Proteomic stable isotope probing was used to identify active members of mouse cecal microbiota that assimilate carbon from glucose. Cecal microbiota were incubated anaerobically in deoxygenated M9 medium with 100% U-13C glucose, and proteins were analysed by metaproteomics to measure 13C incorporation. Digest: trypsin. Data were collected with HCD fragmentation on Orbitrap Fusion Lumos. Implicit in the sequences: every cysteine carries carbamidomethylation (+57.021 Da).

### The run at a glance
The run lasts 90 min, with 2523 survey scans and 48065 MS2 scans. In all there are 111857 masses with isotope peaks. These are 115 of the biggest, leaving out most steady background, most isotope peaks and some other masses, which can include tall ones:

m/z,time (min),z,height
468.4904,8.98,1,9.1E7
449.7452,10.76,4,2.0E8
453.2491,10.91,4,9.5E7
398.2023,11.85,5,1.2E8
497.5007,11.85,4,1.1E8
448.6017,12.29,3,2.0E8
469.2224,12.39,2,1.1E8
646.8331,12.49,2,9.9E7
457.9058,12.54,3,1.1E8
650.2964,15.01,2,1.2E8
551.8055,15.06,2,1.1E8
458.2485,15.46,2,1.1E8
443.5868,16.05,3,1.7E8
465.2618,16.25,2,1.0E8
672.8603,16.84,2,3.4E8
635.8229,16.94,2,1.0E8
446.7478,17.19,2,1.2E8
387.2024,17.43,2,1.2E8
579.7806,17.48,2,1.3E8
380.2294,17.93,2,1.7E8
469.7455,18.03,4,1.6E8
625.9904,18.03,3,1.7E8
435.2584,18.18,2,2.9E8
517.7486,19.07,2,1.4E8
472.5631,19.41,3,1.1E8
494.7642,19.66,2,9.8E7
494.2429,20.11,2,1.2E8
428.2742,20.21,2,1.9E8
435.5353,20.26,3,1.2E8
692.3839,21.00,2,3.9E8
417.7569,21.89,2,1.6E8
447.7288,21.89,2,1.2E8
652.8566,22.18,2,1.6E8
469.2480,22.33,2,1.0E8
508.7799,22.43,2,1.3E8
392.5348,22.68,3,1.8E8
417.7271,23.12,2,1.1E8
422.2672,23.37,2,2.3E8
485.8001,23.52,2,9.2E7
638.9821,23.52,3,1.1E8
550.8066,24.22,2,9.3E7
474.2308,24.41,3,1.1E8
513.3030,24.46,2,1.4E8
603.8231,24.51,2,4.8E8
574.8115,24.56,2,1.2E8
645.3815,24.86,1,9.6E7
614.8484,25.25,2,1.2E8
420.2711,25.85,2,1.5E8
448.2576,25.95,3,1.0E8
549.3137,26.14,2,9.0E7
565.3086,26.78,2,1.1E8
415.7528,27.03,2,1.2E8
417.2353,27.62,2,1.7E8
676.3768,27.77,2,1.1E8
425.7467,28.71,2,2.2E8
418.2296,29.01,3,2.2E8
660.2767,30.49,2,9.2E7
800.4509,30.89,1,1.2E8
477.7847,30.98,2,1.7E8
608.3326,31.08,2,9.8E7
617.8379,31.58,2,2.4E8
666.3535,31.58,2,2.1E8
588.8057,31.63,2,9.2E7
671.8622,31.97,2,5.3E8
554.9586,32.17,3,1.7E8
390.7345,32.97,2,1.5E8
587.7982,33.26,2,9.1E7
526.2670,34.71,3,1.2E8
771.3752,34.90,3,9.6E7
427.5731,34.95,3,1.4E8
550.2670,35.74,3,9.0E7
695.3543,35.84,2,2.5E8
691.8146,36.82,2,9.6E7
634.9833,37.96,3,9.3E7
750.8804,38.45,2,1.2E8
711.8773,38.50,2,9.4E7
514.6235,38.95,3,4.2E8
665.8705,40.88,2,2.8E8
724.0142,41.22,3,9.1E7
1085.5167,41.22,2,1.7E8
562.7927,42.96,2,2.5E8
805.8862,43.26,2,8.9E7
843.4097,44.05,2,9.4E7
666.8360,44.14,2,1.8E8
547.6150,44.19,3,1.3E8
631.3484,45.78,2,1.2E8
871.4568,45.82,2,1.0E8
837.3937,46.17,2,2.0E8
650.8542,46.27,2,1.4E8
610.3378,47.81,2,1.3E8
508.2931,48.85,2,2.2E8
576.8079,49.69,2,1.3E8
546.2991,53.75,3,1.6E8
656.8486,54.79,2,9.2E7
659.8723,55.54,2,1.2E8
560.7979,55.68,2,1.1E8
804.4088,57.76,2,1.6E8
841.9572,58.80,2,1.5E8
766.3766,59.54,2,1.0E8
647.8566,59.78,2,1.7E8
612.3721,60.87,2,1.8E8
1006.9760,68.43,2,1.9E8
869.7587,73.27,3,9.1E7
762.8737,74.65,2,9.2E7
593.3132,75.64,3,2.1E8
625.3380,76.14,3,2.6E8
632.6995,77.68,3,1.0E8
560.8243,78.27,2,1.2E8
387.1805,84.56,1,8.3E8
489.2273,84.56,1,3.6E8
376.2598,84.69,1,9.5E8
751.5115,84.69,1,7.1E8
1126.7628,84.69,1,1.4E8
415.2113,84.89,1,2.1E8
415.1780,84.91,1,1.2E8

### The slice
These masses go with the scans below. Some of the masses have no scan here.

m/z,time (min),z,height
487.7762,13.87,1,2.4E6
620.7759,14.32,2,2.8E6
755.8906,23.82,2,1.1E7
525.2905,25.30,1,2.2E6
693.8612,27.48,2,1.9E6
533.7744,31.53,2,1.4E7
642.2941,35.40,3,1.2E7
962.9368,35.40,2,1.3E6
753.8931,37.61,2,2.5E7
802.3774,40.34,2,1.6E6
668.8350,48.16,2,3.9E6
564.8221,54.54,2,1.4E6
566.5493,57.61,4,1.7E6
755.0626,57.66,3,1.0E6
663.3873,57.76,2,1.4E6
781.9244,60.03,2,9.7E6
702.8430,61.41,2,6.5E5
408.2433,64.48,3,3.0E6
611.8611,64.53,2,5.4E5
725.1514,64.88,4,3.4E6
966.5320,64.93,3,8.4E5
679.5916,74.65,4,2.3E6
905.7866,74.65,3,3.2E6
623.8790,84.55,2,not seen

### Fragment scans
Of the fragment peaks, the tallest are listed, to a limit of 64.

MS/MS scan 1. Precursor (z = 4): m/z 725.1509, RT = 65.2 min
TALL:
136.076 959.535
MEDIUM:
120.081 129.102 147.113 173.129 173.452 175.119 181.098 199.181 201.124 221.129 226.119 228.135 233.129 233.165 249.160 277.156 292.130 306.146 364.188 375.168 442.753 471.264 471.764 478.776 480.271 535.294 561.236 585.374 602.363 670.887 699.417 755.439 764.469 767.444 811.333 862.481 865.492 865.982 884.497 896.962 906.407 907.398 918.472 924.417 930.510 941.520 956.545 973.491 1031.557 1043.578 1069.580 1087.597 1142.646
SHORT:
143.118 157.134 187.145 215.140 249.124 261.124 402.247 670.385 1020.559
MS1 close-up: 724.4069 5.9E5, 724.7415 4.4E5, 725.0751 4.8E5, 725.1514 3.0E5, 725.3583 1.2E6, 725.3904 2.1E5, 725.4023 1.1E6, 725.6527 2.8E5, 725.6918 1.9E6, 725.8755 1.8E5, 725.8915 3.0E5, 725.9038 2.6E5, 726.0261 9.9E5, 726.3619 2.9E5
Top candidate: AREILKDETIAVIGYGVQGPGQSLNLR
Conf.: 90%
Fragment ions: 136.076 (imm(Y)) | 941.520 (y9) | 884.497 (y8) | 602.363 (y5) | 535.294 (y10(2+)) | 442.753 (y8(2+)) | 1069.580 (y10) | 175.119 (y1) | 471.764 (y9(2+)+i) | 755.439 (b14(2+)) | 471.264 (y9(2+)) | 670.887 (b12(2+)+i) | 402.247 (y3) | 670.385 (b12(2+))
Further peaks fit a co-eluting peptide: MSENVSYLYQPYNPSILR, charge 3, m/z 725.36; its peaks: 561.236 (b5) | 585.374 (y5) | 699.417 (y6) | 811.333 (b7) | 862.481 (y7) | 924.417 (b8) | 959.535 (y8) | 1087.597 (y9)

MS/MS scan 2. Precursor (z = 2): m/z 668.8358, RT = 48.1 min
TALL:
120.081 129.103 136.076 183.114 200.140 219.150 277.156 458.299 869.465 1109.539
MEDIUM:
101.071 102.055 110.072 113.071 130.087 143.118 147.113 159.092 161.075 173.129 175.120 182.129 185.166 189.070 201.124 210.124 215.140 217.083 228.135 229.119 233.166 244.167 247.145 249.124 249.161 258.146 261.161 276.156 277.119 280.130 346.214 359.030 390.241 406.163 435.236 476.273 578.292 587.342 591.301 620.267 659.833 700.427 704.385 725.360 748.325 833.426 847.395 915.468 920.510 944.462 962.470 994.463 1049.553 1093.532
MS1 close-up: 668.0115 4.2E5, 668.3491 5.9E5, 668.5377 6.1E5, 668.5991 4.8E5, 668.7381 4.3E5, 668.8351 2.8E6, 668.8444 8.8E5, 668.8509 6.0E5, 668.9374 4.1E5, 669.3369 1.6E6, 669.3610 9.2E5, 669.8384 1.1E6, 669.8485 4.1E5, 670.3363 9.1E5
Top candidate: QVFEEIDSLEK
Conf.: 99%
Fragment ions: 120.081 (imm(F)) | 200.140 (a2) | 129.103 (y1-H2O) | 1109.539 (y9) | 833.426 (y7) | 659.833 (parent-H2O(2+)) | 147.113 (y1) | 228.135 (b2) | 476.273 (y4) | 591.301 (y5) | 962.470 (y8) | 704.385 (y6) | 210.124 (b2-H2O) | 130.087 (y1-NH3) | 102.055 (imm(E)) | 258.146 (y2-H2O) | 276.156 (y2) | 101.071 (a1) | 406.163 (int. FEE) | 944.462 (y8-H2O)
Further peaks fit a co-eluting peptide: GMVEGYIEPLTK, charge 2, m/z 668.84; its peaks: 189.070 (b2) | 458.299 (y4) | 587.342 (y5) | 700.427 (y6) | 920.510 (y8) | 1049.553 (y9)

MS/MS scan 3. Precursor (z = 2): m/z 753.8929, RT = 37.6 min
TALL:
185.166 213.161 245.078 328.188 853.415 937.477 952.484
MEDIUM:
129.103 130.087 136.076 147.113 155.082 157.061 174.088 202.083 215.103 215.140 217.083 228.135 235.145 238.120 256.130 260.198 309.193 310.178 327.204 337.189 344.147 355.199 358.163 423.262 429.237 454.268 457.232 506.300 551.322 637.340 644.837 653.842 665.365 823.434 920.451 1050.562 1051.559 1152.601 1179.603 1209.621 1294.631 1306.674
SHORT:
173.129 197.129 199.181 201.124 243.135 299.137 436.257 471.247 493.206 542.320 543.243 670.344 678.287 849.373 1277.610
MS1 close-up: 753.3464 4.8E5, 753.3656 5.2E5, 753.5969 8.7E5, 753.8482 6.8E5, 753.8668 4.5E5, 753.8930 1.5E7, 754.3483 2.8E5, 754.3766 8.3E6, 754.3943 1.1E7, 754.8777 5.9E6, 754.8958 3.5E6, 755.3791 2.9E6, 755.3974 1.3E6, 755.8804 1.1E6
Top candidate: LVDEINASNQYIK
Conf.: 99%
Fragment ions: 185.166 (a2) | 937.477 (y8) | 245.078 (int. DE) | 328.188 (b3) | 213.161 (b2) | 457.232 (b4) | 1294.631 (y11) | 823.434 (y7) | 147.113 (y1) | 1050.562 (y9) | 358.163 (int. DEI) | 136.076 (imm(Y)) | 310.178 (b3-H2O) | 423.262 (y3) | 344.147 (int. VDE) | 429.237 (a4) | 130.087 (y1-NH3) | 129.103 (y1-H2O) | 665.365 (y5) | 217.083 (int. DE-CO) | 1179.603 (y10) | 260.198 (y2) | 920.451 (y8-NH3) | 551.322 (y4) | 215.103 (int. VD) | 215.140 (int. EI-CO) | 228.135 (int. IN) | 243.135 (int. EI) | 1277.610 (y11-NH3) | 493.206 (int. SNQY)
Further peaks fit a co-eluting peptide: NSPGTVVTDMPVYK, charge 2, m/z 754.38; its peaks: 202.083 (b2) | 299.137 (b3) | 506.300 (y4) | 637.340 (y5) | 853.415 (y7) | 952.484 (y8) | 1051.559 (y9) | 1152.601 (y10) | 1209.621 (y11) | 1306.674 (y12)

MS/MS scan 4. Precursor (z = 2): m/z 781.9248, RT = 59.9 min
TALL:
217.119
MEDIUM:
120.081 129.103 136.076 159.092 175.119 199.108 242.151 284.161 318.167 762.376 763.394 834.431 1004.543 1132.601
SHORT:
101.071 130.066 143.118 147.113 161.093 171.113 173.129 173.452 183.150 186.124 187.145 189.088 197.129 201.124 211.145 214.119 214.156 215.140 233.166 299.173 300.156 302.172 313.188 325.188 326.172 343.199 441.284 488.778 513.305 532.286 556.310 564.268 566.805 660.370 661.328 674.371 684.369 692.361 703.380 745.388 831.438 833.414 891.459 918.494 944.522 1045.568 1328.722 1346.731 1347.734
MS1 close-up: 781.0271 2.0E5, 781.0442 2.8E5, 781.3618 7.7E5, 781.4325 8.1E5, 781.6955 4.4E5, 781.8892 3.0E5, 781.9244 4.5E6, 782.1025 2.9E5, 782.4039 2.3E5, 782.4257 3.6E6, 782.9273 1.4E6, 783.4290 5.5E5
Top candidate: TSIFDAKAGIQLTPT
Conf.: 95%
Other candidates: TSIFDKAAGIQLTPT [5%]
Fragment ions, assuming the first: 217.119 (y2) | 318.167 (y3) | 284.161 (b3-H2O) | 1004.543 (b10) | 120.081 (imm(F)) | 199.108 (y2-H2O) | 242.151 (int. IQ) | 763.394 (b7) | 1132.601 (b11) | 834.431 (b8) | 343.199 (int. QLT) | 101.071 (imm(Q)) | 189.088 (b2) | 891.459 (b9) | 215.140 (int. LT) | 171.113 (int. GI) | 143.118 (int. GI-CO) | 566.805 (b11(2+)) | 161.093 (a2) | 300.156 (y3-H2O) | 325.188 (int. QLT-H2O) | 1347.734 (b13+i) | 1346.731 (b13) | 302.172 (b3) | 1328.722 (b13-H2O) | 197.129 (int. LT-H2O) | 745.388 (b7-H2O) | 187.145 (int. LT-CO) | 201.124 (int. SI) | 564.268 (b5) | 214.156 (int. IQ-CO) | 299.173 (int. GIQ) | 173.129 (int. SI-CO)

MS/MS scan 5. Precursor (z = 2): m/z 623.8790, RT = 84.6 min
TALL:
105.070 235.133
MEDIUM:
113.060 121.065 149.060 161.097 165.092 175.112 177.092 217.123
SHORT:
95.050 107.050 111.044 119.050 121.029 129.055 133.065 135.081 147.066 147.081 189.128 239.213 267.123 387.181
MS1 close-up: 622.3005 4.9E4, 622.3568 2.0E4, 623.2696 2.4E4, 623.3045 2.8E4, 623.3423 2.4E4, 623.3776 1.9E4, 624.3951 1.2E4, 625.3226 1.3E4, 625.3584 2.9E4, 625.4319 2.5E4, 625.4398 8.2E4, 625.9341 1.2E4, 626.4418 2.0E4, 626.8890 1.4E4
Top candidate: no confident match

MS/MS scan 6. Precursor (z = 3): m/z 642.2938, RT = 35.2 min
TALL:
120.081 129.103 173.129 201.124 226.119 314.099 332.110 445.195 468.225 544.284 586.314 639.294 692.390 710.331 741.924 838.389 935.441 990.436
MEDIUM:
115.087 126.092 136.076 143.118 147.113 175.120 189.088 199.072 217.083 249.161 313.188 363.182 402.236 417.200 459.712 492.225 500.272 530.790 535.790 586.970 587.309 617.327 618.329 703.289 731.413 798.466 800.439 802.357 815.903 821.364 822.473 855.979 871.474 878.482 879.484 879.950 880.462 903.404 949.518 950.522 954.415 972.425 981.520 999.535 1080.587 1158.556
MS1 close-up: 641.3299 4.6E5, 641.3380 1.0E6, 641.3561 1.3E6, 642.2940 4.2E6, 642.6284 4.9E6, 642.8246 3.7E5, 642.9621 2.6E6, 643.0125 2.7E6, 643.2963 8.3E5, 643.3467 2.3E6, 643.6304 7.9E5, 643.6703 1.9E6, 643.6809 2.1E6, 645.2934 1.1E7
Top candidate: LYCHEVTSPQAFEGMR
Conf.: 99%
Fragment ions: 710.331 (y6) | 468.225 (y8(2+)) | 639.294 (y5) | 838.389 (y7) | 120.081 (imm(F)) | 935.441 (y8) | 990.436 (b8) | 459.712 (y8-NH3(2+)) | 492.225 (y4) | 363.182 (y3) | 802.357 (b6) | 972.425 (b8-H2O) | 136.076 (imm(Y)) | 417.200 (int. EVTS) | 703.289 (b5) | 821.364 (y7-NH3) | 249.161 (a2) | 175.120 (y1) | 903.404 (b7)

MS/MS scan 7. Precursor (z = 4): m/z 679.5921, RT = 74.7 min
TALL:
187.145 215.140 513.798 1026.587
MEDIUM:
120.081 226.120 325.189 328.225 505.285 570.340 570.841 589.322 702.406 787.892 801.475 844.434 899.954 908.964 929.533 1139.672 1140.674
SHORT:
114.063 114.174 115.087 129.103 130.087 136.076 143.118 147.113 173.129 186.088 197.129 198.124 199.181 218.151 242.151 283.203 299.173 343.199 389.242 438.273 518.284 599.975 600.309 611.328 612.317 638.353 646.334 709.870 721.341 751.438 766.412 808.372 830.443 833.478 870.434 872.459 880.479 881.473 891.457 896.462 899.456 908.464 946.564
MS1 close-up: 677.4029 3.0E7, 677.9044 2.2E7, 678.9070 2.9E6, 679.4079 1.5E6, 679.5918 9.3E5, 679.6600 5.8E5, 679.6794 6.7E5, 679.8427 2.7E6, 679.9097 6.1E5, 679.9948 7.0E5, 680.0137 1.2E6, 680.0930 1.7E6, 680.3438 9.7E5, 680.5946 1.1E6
Top candidate: TPAKDVTSALRDYIQTFSDSATEAK
Conf.: 90%
Fragment ions: 120.081 (imm(F)) | 808.372 (y8) | 136.076 (imm(Y)) | 147.113 (y1) | 766.412 (b14(2+)) | 129.103 (y1-H2O) | 830.443 (b15(2+)) | 709.870 (b13(2+)) | 872.459 (b16-NH3(2+)) | 721.341 (y7) | 242.151 (a3) | 130.087 (y1-NH3) | 218.151 (y2)

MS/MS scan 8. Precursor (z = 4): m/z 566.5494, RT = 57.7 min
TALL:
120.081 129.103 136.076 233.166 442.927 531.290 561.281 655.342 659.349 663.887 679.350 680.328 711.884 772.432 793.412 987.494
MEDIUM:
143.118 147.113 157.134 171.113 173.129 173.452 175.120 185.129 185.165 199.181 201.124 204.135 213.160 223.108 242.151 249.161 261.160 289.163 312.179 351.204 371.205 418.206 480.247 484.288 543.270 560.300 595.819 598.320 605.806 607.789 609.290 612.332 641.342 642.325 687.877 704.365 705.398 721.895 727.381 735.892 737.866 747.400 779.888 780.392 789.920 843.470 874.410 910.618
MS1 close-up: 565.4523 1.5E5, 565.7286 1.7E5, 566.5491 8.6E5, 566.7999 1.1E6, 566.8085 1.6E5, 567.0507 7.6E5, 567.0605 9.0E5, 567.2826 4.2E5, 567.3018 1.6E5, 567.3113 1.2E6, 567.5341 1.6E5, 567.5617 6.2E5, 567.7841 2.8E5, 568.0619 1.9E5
Top candidate: AGMTREDLLKGNALIAEEFGK
Conf.: 99%
Fragment ions: 120.081 (imm(F)) | 680.328 (y6) | 129.103 (y1-H2O) | 987.494 (b9) | 793.412 (y7) | 679.350 (b13(2+)) | 609.290 (y5) | 735.892 (b14(2+)) | 147.113 (y1) | 351.204 (y3) | 371.205 (int. KGNA) | 480.247 (y4) | 874.410 (b8) | 204.135 (y2) | 727.381 (b14-NH3(2+))
Further peaks fit a co-eluting peptide: KPDKDAQLVAENIALQLENR, charge 4, m/z 567.06; its peaks: 175.120 (y1) | 289.163 (y2) | 418.206 (y3) | 531.290 (y4) | 655.342 (b6) | 659.349 (y5) | 772.432 (y6) | 843.470 (y7)

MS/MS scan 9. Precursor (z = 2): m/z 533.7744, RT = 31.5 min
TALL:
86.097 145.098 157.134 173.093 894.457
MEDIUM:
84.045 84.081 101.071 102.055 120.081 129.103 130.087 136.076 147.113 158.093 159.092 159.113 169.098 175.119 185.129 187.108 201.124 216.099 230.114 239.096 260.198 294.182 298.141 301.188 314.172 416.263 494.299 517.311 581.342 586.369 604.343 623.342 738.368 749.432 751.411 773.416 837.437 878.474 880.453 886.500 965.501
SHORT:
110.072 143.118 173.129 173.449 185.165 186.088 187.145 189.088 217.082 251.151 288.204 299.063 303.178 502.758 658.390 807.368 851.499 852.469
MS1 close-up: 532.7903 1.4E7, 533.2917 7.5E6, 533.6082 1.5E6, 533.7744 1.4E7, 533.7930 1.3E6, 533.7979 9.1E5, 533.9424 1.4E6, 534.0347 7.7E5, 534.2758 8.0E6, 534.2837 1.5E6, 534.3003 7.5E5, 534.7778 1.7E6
Top candidate: TAGVDESIFK
Conf.: 99%
Fragment ions: 145.098 (a2) | 894.457 (y8) | 86.097 (imm(L/I)) | 173.093 (b2) | 129.103 (y1-H2O) | 738.368 (y6) | 120.081 (imm(F)) | 230.114 (b3) | 147.113 (y1) | 965.501 (y9) | 294.182 (y2) | 84.081 (imm(K-NH3)) | 84.045 (imm(E-H2O)) | 102.055 (imm(E)) | 623.342 (y5) | 201.124 (int. SI) | 130.087 (y1-NH3) | 837.437 (y7) | 494.299 (y4) | 173.129 (int. SI-CO) | 217.082 (int. ES) | 189.088 (int. ES-CO)
Further peaks fit a co-eluting peptide: VSEYGLQLR, charge 2, m/z 532.79; its peaks: 175.119 (y1) | 187.108 (b2) | 288.204 (y2) | 416.263 (y3) | 586.369 (y5) | 749.432 (y6) | 878.474 (y7)

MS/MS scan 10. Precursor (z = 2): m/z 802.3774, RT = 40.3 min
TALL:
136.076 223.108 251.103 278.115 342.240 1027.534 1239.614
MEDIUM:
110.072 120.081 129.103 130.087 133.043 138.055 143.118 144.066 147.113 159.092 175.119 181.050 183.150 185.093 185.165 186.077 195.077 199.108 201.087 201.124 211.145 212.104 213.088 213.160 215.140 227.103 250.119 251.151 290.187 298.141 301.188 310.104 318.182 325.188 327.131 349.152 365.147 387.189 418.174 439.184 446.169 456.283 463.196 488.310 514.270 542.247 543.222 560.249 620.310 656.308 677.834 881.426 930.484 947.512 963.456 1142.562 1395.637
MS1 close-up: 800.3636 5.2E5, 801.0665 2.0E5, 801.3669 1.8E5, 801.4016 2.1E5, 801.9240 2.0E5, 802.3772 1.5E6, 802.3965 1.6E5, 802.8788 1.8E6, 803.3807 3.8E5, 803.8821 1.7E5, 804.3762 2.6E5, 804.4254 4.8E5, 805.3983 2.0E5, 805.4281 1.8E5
Top candidate: SYNPDPEPTDDLLK
Conf.: 99%
Fragment ions: 1027.534 (y9) | 223.108 (a2) | 251.103 (b2) | 1239.614 (y11) | 136.076 (imm(Y)) | 129.103 (y1-H2O) | 514.270 (y9(2+)) | 147.113 (y1) | 620.310 (y11(2+)) | 327.131 (int. NPD) | 365.147 (b3) | 130.087 (y1-NH3) | 1142.562 (y10) | 439.184 (int. PDPE) | 488.310 (y4) | 930.484 (y8) | 542.247 (int. PTDDL)

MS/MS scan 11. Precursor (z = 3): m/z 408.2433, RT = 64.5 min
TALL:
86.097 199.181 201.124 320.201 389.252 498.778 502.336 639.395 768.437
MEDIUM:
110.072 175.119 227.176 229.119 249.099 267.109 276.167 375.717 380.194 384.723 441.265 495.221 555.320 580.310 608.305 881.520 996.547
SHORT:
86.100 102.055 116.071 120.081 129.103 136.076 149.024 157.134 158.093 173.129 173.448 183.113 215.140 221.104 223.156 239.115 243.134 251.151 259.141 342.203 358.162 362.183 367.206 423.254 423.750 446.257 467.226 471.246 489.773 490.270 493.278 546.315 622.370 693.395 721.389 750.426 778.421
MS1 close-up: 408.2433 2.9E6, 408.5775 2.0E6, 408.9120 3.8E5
Top candidate: IIDEHLKNIK
Conf.: 99%
Fragment ions: 86.097 (imm(L/I)) | 502.336 (y4) | 498.778 (y8(2+)) | 201.124 (int. ID-CO) | 199.181 (a2) | 555.320 (y9(2+)) | 229.119 (int. ID) | 441.265 (y7(2+)) | 110.072 (imm(H)) | 881.520 (y7) | 495.221 (int. IDEH) | 608.305 (b5) | 267.109 (int. EH) | 227.176 (b2) | 380.194 (int. EHL) | 249.099 (int. EH-H2O) | 580.310 (a5) | 996.547 (y8) | 342.203 (b3) | 721.389 (b6) | 251.151 (int. HL) | 490.270 (y8-NH3(2+)) | 489.773 (y8-H2O(2+)) | 546.315 (y9-H2O(2+)) | 362.183 (int. EHL-H2O) | 223.156 (int. HL-CO) | 358.162 (int. IDE) | 102.055 (imm(E)) | 471.246 (b4) | 129.103 (y1-H2O) | 693.395 (a6) | 239.115 (int. EH-CO)

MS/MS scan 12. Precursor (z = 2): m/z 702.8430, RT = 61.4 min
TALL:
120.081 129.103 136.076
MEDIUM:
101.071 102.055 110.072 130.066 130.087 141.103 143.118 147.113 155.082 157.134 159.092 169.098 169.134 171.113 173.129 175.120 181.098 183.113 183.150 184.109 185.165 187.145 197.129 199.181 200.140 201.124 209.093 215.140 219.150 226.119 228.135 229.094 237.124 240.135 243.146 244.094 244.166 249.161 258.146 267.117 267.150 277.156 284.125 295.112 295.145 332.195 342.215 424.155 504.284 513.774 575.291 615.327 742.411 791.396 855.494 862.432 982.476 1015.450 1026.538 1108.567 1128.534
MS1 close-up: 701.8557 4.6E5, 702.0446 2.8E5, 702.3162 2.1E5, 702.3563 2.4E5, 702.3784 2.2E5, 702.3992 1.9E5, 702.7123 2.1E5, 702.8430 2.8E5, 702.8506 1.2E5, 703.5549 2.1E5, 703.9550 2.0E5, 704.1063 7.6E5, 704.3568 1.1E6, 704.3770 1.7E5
Top candidate: YLISTFDFQDR
Conf.: 45%
Fragment ions: 120.081 (imm(F)) | 136.076 (imm(Y)) | 249.161 (a2) | 175.120 (y1) | 277.156 (b2) | 1015.450 (y8) | 101.071 (imm(Q)) | 1128.534 (y9)

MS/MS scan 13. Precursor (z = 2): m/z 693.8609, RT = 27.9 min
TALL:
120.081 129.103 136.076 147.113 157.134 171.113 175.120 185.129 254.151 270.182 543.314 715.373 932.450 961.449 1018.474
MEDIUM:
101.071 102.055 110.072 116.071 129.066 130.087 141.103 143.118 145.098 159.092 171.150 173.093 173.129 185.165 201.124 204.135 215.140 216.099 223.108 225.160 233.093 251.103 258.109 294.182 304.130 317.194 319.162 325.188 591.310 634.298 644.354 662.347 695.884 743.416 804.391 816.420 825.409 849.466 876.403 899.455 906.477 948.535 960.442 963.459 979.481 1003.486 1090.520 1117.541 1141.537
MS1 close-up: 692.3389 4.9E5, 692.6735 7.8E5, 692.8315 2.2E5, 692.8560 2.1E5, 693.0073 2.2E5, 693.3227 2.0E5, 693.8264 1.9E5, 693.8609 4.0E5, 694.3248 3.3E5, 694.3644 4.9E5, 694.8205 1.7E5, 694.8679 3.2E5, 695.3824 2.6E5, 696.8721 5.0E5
Top candidate: VAVVGGGNVAMDAAR
Conf.: 99%
Fragment ions: 1018.474 (y11) | 270.182 (b3) | 171.113 (b2) | 175.120 (y1) | 961.449 (y10) | 143.118 (a2) | 634.298 (y6) | 1117.541 (y12) | 317.194 (y3)
Further peaks fit a co-eluting peptide: AGEFYTPQEVSR, charge 2, m/z 692.33; its peaks: 129.066 (b2) | 258.109 (b3) | 715.373 (y6) | 816.420 (y7) | 979.481 (y8)

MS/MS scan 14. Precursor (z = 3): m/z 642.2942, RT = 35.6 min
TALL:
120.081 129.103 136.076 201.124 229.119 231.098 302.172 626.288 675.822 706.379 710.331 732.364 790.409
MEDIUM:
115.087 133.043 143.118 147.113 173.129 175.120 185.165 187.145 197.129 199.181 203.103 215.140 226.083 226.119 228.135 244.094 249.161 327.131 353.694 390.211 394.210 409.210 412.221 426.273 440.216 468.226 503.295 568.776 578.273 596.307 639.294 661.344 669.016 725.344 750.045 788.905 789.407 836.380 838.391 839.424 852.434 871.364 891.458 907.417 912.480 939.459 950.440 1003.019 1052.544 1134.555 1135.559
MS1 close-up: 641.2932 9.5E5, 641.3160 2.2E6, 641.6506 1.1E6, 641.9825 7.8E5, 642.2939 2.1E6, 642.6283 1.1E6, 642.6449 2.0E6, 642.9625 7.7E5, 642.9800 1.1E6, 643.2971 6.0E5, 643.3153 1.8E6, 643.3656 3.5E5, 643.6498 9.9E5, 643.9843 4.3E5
The same precursor as scan 6 and at about the same time. Recurring here: that scan's y1, y5, y6, y7 and y8(2+).
Top candidate: LYCHEVTSPQAFEGMR
Conf.: 90%
Fragment ions: 136.076 (imm(Y)) | 120.081 (imm(F)) | 710.331 (y6) | 468.226 (y8(2+)) | 639.294 (y5) | 175.120 (y1) | 838.391 (y7) | 133.043 (imm(C(cam))) | 249.161 (a2)

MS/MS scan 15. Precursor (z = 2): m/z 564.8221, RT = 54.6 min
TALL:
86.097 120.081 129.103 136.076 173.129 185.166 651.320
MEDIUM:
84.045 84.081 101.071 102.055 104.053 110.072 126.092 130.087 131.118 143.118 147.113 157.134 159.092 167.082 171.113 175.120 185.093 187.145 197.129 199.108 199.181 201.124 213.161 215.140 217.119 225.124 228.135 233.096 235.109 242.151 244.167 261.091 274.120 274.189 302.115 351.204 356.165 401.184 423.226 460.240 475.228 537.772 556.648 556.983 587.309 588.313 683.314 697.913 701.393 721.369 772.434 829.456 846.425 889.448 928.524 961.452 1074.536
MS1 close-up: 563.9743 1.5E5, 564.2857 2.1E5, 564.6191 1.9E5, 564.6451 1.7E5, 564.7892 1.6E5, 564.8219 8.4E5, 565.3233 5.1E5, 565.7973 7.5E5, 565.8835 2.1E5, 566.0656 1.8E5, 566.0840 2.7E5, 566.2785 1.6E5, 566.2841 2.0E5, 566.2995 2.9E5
Top candidate: SLGLGINEAVR
Conf.: 60%
Fragment ions: 86.097 (imm(L/I)) | 173.129 (a2) | 201.124 (b2) | 588.313 (y5) | 175.120 (y1) | 701.393 (y6) | 928.524 (y9) | 84.045 (imm(E-H2O)) | 102.055 (imm(E)) | 228.135 (int. GLG) | 274.189 (y2) | 351.204 (y6(2+))

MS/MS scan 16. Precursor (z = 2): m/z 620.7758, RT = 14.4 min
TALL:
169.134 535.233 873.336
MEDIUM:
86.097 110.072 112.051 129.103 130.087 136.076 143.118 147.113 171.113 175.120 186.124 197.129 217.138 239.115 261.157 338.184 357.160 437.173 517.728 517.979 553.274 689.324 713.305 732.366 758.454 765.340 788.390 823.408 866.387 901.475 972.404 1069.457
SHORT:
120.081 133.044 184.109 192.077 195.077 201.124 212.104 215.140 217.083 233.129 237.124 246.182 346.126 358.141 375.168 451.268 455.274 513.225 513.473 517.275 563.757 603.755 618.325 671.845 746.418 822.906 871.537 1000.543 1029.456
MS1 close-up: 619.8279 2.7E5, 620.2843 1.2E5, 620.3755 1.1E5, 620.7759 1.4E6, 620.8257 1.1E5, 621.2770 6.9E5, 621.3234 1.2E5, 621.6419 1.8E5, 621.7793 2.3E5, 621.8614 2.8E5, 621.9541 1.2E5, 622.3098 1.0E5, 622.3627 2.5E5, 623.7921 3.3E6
Top candidate: NPYTGGQMMNK
Conf.: 99%
Fragment ions: 129.103 (y1-H2O) | 136.076 (imm(Y)) | 147.113 (y1) | 866.387 (y8) | 765.340 (y7) | 357.160 (b3-H2O) | 130.087 (y1-NH3) | 261.157 (y2) | 563.757 (y10(2+)) | 375.168 (b3) | 358.141 (b3-NH3) | 212.104 (b2) | 195.077 (b2-NH3) | 1029.456 (y9) | 184.109 (a2)

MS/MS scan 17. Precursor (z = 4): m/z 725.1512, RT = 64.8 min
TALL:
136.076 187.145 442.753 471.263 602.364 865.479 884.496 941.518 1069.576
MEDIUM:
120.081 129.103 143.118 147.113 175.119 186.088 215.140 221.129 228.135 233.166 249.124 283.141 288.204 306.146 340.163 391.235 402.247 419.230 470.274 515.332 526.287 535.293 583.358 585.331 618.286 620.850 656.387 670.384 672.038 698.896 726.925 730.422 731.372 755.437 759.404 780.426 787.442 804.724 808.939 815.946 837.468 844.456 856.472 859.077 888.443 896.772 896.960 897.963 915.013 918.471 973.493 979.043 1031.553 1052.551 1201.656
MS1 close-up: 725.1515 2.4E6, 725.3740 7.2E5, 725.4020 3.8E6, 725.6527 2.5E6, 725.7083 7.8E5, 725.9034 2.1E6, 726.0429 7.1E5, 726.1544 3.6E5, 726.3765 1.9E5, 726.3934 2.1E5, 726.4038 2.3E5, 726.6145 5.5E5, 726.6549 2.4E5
The same precursor as scan 1 and at about the same time. The peaks in common include that scan's y3, y5, y8, y8(2+), y9, y9(2+), y10 and y10(2+).
Top candidate: AREILKDETIAVIGYGVQGPGQSLNLR
Conf.: 99%
Fragment ions: 941.518 (y9) | 884.496 (y8) | 442.753 (y8(2+)) | 136.076 (imm(Y)) | 865.479 (b16(2+)) | 602.364 (y5) | 471.263 (y9(2+)) | 187.145 (int. TI-CO) | 1069.576 (y10) | 670.384 (b12(2+)) | 755.437 (b14(2+)) | 787.442 (y7) | 526.287 (y10-H2O(2+)) | 215.140 (int. TI) | 583.358 (b5) | 726.925 (b13(2+)) | 1052.551 (y10-NH3) | 402.247 (y3) | 535.293 (y10(2+)) | 730.422 (y6) | 175.119 (y1) | 515.332 (y4) | 915.013 (b17(2+)) | 228.135 (int. VQ) | 979.043 (b18(2+)) | 672.038 (b19(3+)) | 856.472 (b16-H2O(2+)) | 340.163 (b3-NH3) | 283.141 (int. QGP) | 288.204 (y2) | 585.331 (b10(2+)) | 620.850 (b11(2+)) | 470.274 (b4) | 186.088 (int. QG)

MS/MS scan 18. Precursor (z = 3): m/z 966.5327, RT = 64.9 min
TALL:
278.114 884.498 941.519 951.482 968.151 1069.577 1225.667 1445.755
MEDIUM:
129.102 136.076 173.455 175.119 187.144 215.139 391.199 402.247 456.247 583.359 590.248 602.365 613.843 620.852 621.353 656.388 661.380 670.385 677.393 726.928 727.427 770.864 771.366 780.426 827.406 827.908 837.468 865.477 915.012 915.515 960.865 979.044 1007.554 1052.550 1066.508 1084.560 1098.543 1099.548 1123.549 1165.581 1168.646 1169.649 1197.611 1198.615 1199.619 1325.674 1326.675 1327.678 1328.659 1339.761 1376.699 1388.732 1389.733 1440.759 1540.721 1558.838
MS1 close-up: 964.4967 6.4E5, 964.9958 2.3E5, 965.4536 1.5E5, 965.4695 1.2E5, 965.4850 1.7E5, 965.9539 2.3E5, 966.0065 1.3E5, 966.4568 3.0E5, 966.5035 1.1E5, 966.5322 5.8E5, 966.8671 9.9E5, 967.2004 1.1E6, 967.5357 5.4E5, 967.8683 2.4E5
Same neutral mass as scan 17, in a different charge state and at about the same time. Recurring here: scan 17's b17(2+), b18(2+), y1, y3, y5, y8, y9 and y10.
Top candidate: AREILKDETIAVIGYGVQGPGQSLNLR
Conf.: 99%
Fragment ions: 941.519 (y9) | 1069.577 (y10) | 278.114 (int. GYG) | 884.498 (y8) | 1445.755 (y14) | 1225.667 (y12) | 670.385 (b12(2+)) | 136.076 (imm(Y)) | 979.044 (b18(2+)) | 583.359 (b5) | 602.365 (y5) | 175.119 (y1) | 915.515 (b17(2+)+i) | 187.144 (int. TI-CO) | 661.380 (b12-H2O(2+)) | 215.139 (int. TI) | 727.427 (b13(2+)+i) | 726.928 (b13(2+)) | 960.865 (parent-NH3(3+)) | 1389.733 (y13+i) | 1558.838 (y15) | 1169.649 (b10) | 391.199 (int. IGYG) | 1388.732 (y13) | 865.477 (b16(2+)) | 1168.646 (y11) | 915.012 (b17(2+)) | 1339.761 (b12) | 1052.550 (y10-NH3) | 621.353 (b11(2+)+i) | 620.852 (b11(2+)) | 1007.554 (b19(2+)) | 402.247 (y3)

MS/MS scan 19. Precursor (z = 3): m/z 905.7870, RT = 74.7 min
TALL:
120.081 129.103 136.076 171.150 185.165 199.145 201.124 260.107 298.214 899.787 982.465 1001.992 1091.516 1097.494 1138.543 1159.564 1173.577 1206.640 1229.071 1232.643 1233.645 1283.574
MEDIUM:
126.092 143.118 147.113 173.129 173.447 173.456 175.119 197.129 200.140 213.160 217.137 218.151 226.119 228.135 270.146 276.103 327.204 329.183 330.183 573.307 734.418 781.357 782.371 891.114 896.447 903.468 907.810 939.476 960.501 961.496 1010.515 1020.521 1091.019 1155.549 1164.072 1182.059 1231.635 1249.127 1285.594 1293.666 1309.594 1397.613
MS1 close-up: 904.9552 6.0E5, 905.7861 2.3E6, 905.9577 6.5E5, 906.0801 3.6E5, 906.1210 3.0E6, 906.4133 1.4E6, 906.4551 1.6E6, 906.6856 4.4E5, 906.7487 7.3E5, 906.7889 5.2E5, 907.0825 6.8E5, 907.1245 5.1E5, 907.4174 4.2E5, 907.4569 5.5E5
Top candidate: TPAKDVTSALRDYIQTFSDSATEAK
Conf.: 60%
Fragment ions: 120.081 (imm(F)) | 136.076 (imm(Y)) | 129.103 (y1-H2O) | 1159.564 (y21(2+)) | 201.124 (y2-NH3) | 1001.992 (y18(2+)) | 899.787 (parent-H2O(3+)) | 147.113 (y1) | 270.146 (b3) | 329.183 (y3-H2O) | 200.140 (y2-H2O) | 218.151 (y2)

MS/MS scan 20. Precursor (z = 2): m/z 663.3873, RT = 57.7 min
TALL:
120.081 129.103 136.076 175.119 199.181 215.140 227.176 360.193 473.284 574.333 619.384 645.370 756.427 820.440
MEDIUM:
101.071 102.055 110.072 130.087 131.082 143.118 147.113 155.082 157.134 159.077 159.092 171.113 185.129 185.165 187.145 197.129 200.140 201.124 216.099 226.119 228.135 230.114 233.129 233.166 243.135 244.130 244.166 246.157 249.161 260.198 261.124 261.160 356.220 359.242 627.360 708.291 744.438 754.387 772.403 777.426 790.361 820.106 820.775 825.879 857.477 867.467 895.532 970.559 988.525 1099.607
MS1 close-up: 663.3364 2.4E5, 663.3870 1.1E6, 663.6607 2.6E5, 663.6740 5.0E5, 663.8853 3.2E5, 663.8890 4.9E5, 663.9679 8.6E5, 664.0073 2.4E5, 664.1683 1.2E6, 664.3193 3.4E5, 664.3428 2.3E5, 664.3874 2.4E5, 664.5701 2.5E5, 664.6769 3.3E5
Top candidate: IIELTPNGIIDK
Conf.: 90%
Fragment ions: 199.181 (a2) | 129.103 (y1-H2O) | 756.427 (y7) | 227.176 (b2) | 147.113 (y1) | 356.220 (b3) | 857.477 (y8) | 102.055 (imm(E)) | 1099.607 (y10) | 130.087 (y1-NH3) | 970.559 (y9) | 244.130 (y2-H2O)

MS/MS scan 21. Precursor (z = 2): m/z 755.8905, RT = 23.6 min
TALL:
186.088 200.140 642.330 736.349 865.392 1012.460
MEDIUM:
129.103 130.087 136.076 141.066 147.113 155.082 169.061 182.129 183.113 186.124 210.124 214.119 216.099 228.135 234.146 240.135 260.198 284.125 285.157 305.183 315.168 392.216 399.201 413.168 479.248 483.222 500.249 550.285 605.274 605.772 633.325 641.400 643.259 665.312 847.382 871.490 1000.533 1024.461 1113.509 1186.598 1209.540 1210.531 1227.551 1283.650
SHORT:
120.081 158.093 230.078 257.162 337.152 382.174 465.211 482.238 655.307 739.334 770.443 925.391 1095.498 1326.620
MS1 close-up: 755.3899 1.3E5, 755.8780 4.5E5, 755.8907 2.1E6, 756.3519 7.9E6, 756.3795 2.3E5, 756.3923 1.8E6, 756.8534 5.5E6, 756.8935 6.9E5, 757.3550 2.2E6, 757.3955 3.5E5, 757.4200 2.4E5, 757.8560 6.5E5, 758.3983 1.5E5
Top candidate: QVPGEETEPNAVIK
Conf.: 99%
Fragment ions: 200.140 (a2) | 642.330 (y12(2+)) | 641.400 (y6) | 1283.650 (y12) | 284.125 (int. PGE) | 147.113 (y1) | 228.135 (b2) | 413.168 (int. PGEE) | 871.490 (y8) | 210.124 (b2-H2O) | 129.103 (y1-H2O) | 260.198 (y2) | 643.259 (int. PGEETE) | 1186.598 (y11) | 1000.533 (y9) | 633.325 (y12-H2O(2+)) | 130.087 (y1-NH3) | 770.443 (y7)
Further peaks fit a co-eluting peptide: ANVNTFEADASSASK, charge 2, m/z 756.35; its peaks: 186.088 (b2) | 234.146 (y2) | 285.157 (b3) | 305.183 (y3) | 392.216 (y4) | 399.201 (b4) | 479.248 (y5) | 500.249 (b5) | 550.285 (y6) | 665.312 (y7) | 736.349 (y8) | 865.392 (y9) | 1012.460 (y10) | 1113.509 (y11) | 1227.551 (y12) | 1326.620 (y13)

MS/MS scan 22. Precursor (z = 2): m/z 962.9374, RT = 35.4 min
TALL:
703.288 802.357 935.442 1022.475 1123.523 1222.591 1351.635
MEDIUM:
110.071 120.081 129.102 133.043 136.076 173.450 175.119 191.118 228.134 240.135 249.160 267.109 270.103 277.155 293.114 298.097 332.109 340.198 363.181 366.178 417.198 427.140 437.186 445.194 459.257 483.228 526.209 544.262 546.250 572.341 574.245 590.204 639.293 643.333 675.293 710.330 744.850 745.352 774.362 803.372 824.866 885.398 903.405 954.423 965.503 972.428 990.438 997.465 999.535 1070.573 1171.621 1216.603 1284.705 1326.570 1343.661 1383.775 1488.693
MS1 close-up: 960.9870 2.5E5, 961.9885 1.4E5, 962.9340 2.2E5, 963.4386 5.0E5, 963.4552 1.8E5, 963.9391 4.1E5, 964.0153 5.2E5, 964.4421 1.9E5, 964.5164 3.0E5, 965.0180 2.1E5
The same neutral mass as scan 14, in a different charge state and at about the same time. The peaks in common include scan 14's y1, y5 and y6.
Top candidate: LYCHEVTSPQAFEGMR
Conf.: 99%
Fragment ions: 1123.523 (y10) | 935.442 (y8) | 1222.591 (y11) | 703.288 (b5) | 1022.475 (y9) | 1351.635 (y12) | 802.357 (b6) | 136.076 (imm(Y)) | 298.097 (int. CH) | 110.071 (imm(H)) | 745.352 (y13(2+)+i) | 744.850 (y13(2+)) | 427.140 (int. CHE) | 363.181 (y3) | 175.119 (y1) | 437.186 (b3) | 574.245 (b4) | 824.866 (y14(2+)) | 267.109 (int. HE) | 675.293 (a5) | 249.160 (a2) | 546.250 (a4) | 133.043 (imm(C(cam))) | 1488.693 (y13) | 277.155 (b2) | 639.293 (y5) | 526.209 (int. CHEV) | 954.423 (parent-NH3(2+)) | 903.405 (b7) | 366.178 (int. HEV) | 710.330 (y6) | 972.428 (b8-H2O) | 774.362 (a6) | 990.438 (b8) | 885.398 (b7-H2O) | 270.103 (int. CH-CO) | 417.198 (int. EVTS) | 590.204 (int. YCHE) | 120.081 (imm(F))

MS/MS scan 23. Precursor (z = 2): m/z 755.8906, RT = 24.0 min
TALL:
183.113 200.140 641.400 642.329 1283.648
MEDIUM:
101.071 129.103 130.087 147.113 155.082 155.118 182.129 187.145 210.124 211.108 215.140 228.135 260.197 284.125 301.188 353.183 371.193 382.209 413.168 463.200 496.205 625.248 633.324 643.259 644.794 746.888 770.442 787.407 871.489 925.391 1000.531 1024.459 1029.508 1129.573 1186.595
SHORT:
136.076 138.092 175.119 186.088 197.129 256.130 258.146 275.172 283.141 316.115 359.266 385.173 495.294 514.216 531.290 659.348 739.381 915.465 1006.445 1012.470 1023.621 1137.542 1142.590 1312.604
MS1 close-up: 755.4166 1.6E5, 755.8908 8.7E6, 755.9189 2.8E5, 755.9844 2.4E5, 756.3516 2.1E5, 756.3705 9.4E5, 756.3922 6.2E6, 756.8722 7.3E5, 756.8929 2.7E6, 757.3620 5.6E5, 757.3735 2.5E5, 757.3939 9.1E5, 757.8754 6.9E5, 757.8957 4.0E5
The same precursor as scan 21 and at about the same time. Recurring here: scan 21's y2, y6, y7, y8, y9, y11, y12 and y12(2+).
Top candidate: QVPGEETEPNAVIK
Conf.: 99%
Fragment ions: 642.329 (y12(2+)) | 200.140 (a2) | 641.400 (y6) | 1283.648 (y12) | 284.125 (int. PGE) | 129.103 (y1-H2O) | 413.168 (int. PGEE) | 871.489 (y8) | 228.135 (b2) | 210.124 (b2-H2O) | 260.197 (y2) | 643.259 (int. PGEETE) | 147.113 (y1) | 1186.595 (y11) | 155.082 (int. PG) | 1000.531 (y9) | 633.324 (y12-H2O(2+)) | 770.442 (y7) | 1129.573 (y10) | 746.888 (parent-H2O(2+)) | 382.209 (b4) | 130.087 (y1-NH3) | 101.071 (a1) | 211.108 (b2-NH3) | 514.216 (int. PGEET) | 359.266 (y3) | 283.141 (int. PNA) | 197.129 (int. VP) | 495.294 (int. PNAVI) | 186.088 (int. NA) | 316.115 (int. GEE)

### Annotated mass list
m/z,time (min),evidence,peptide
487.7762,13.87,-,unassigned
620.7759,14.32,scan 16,NPYTGGQMMNK
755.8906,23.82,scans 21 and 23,QVPGEETEPNAVIK
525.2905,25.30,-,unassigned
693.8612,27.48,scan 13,VAVVGGGNVAMDAAR
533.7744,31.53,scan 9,TAGVDESIFK
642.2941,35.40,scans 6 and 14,LYCHEVTSPQAFEGMR
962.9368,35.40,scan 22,LYCHEVTSPQAFEGMR
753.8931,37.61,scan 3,LVDEINASNQYIK
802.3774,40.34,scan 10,SYNPDPEPTDDLLK
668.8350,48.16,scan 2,QVFEEIDSLEK
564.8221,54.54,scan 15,SLGLGINEAVR (uncertain)
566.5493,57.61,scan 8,AGMTREDLLKGNALIAEEFGK
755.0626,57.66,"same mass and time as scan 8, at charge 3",AGMTREDLLKGNALIAEEFGK
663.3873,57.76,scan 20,IIELTPNGIIDK
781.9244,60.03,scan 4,TSIFDAKAGIQLTPT
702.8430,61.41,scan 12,YLISTFDFQDR (only a guess)
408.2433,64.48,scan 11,IIDEHLKNIK
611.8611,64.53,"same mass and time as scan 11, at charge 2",IIDEHLKNIK
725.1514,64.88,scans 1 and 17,AREILKDETIAVIGYGVQGPGQSLNLR
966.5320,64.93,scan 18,AREILKDETIAVIGYGVQGPGQSLNLR
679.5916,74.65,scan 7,TPAKDVTSALRDYIQTFSDSATEAK
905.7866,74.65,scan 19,TPAKDVTSALRDYIQTFSDSATEAK (uncertain)
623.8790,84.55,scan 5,unassigned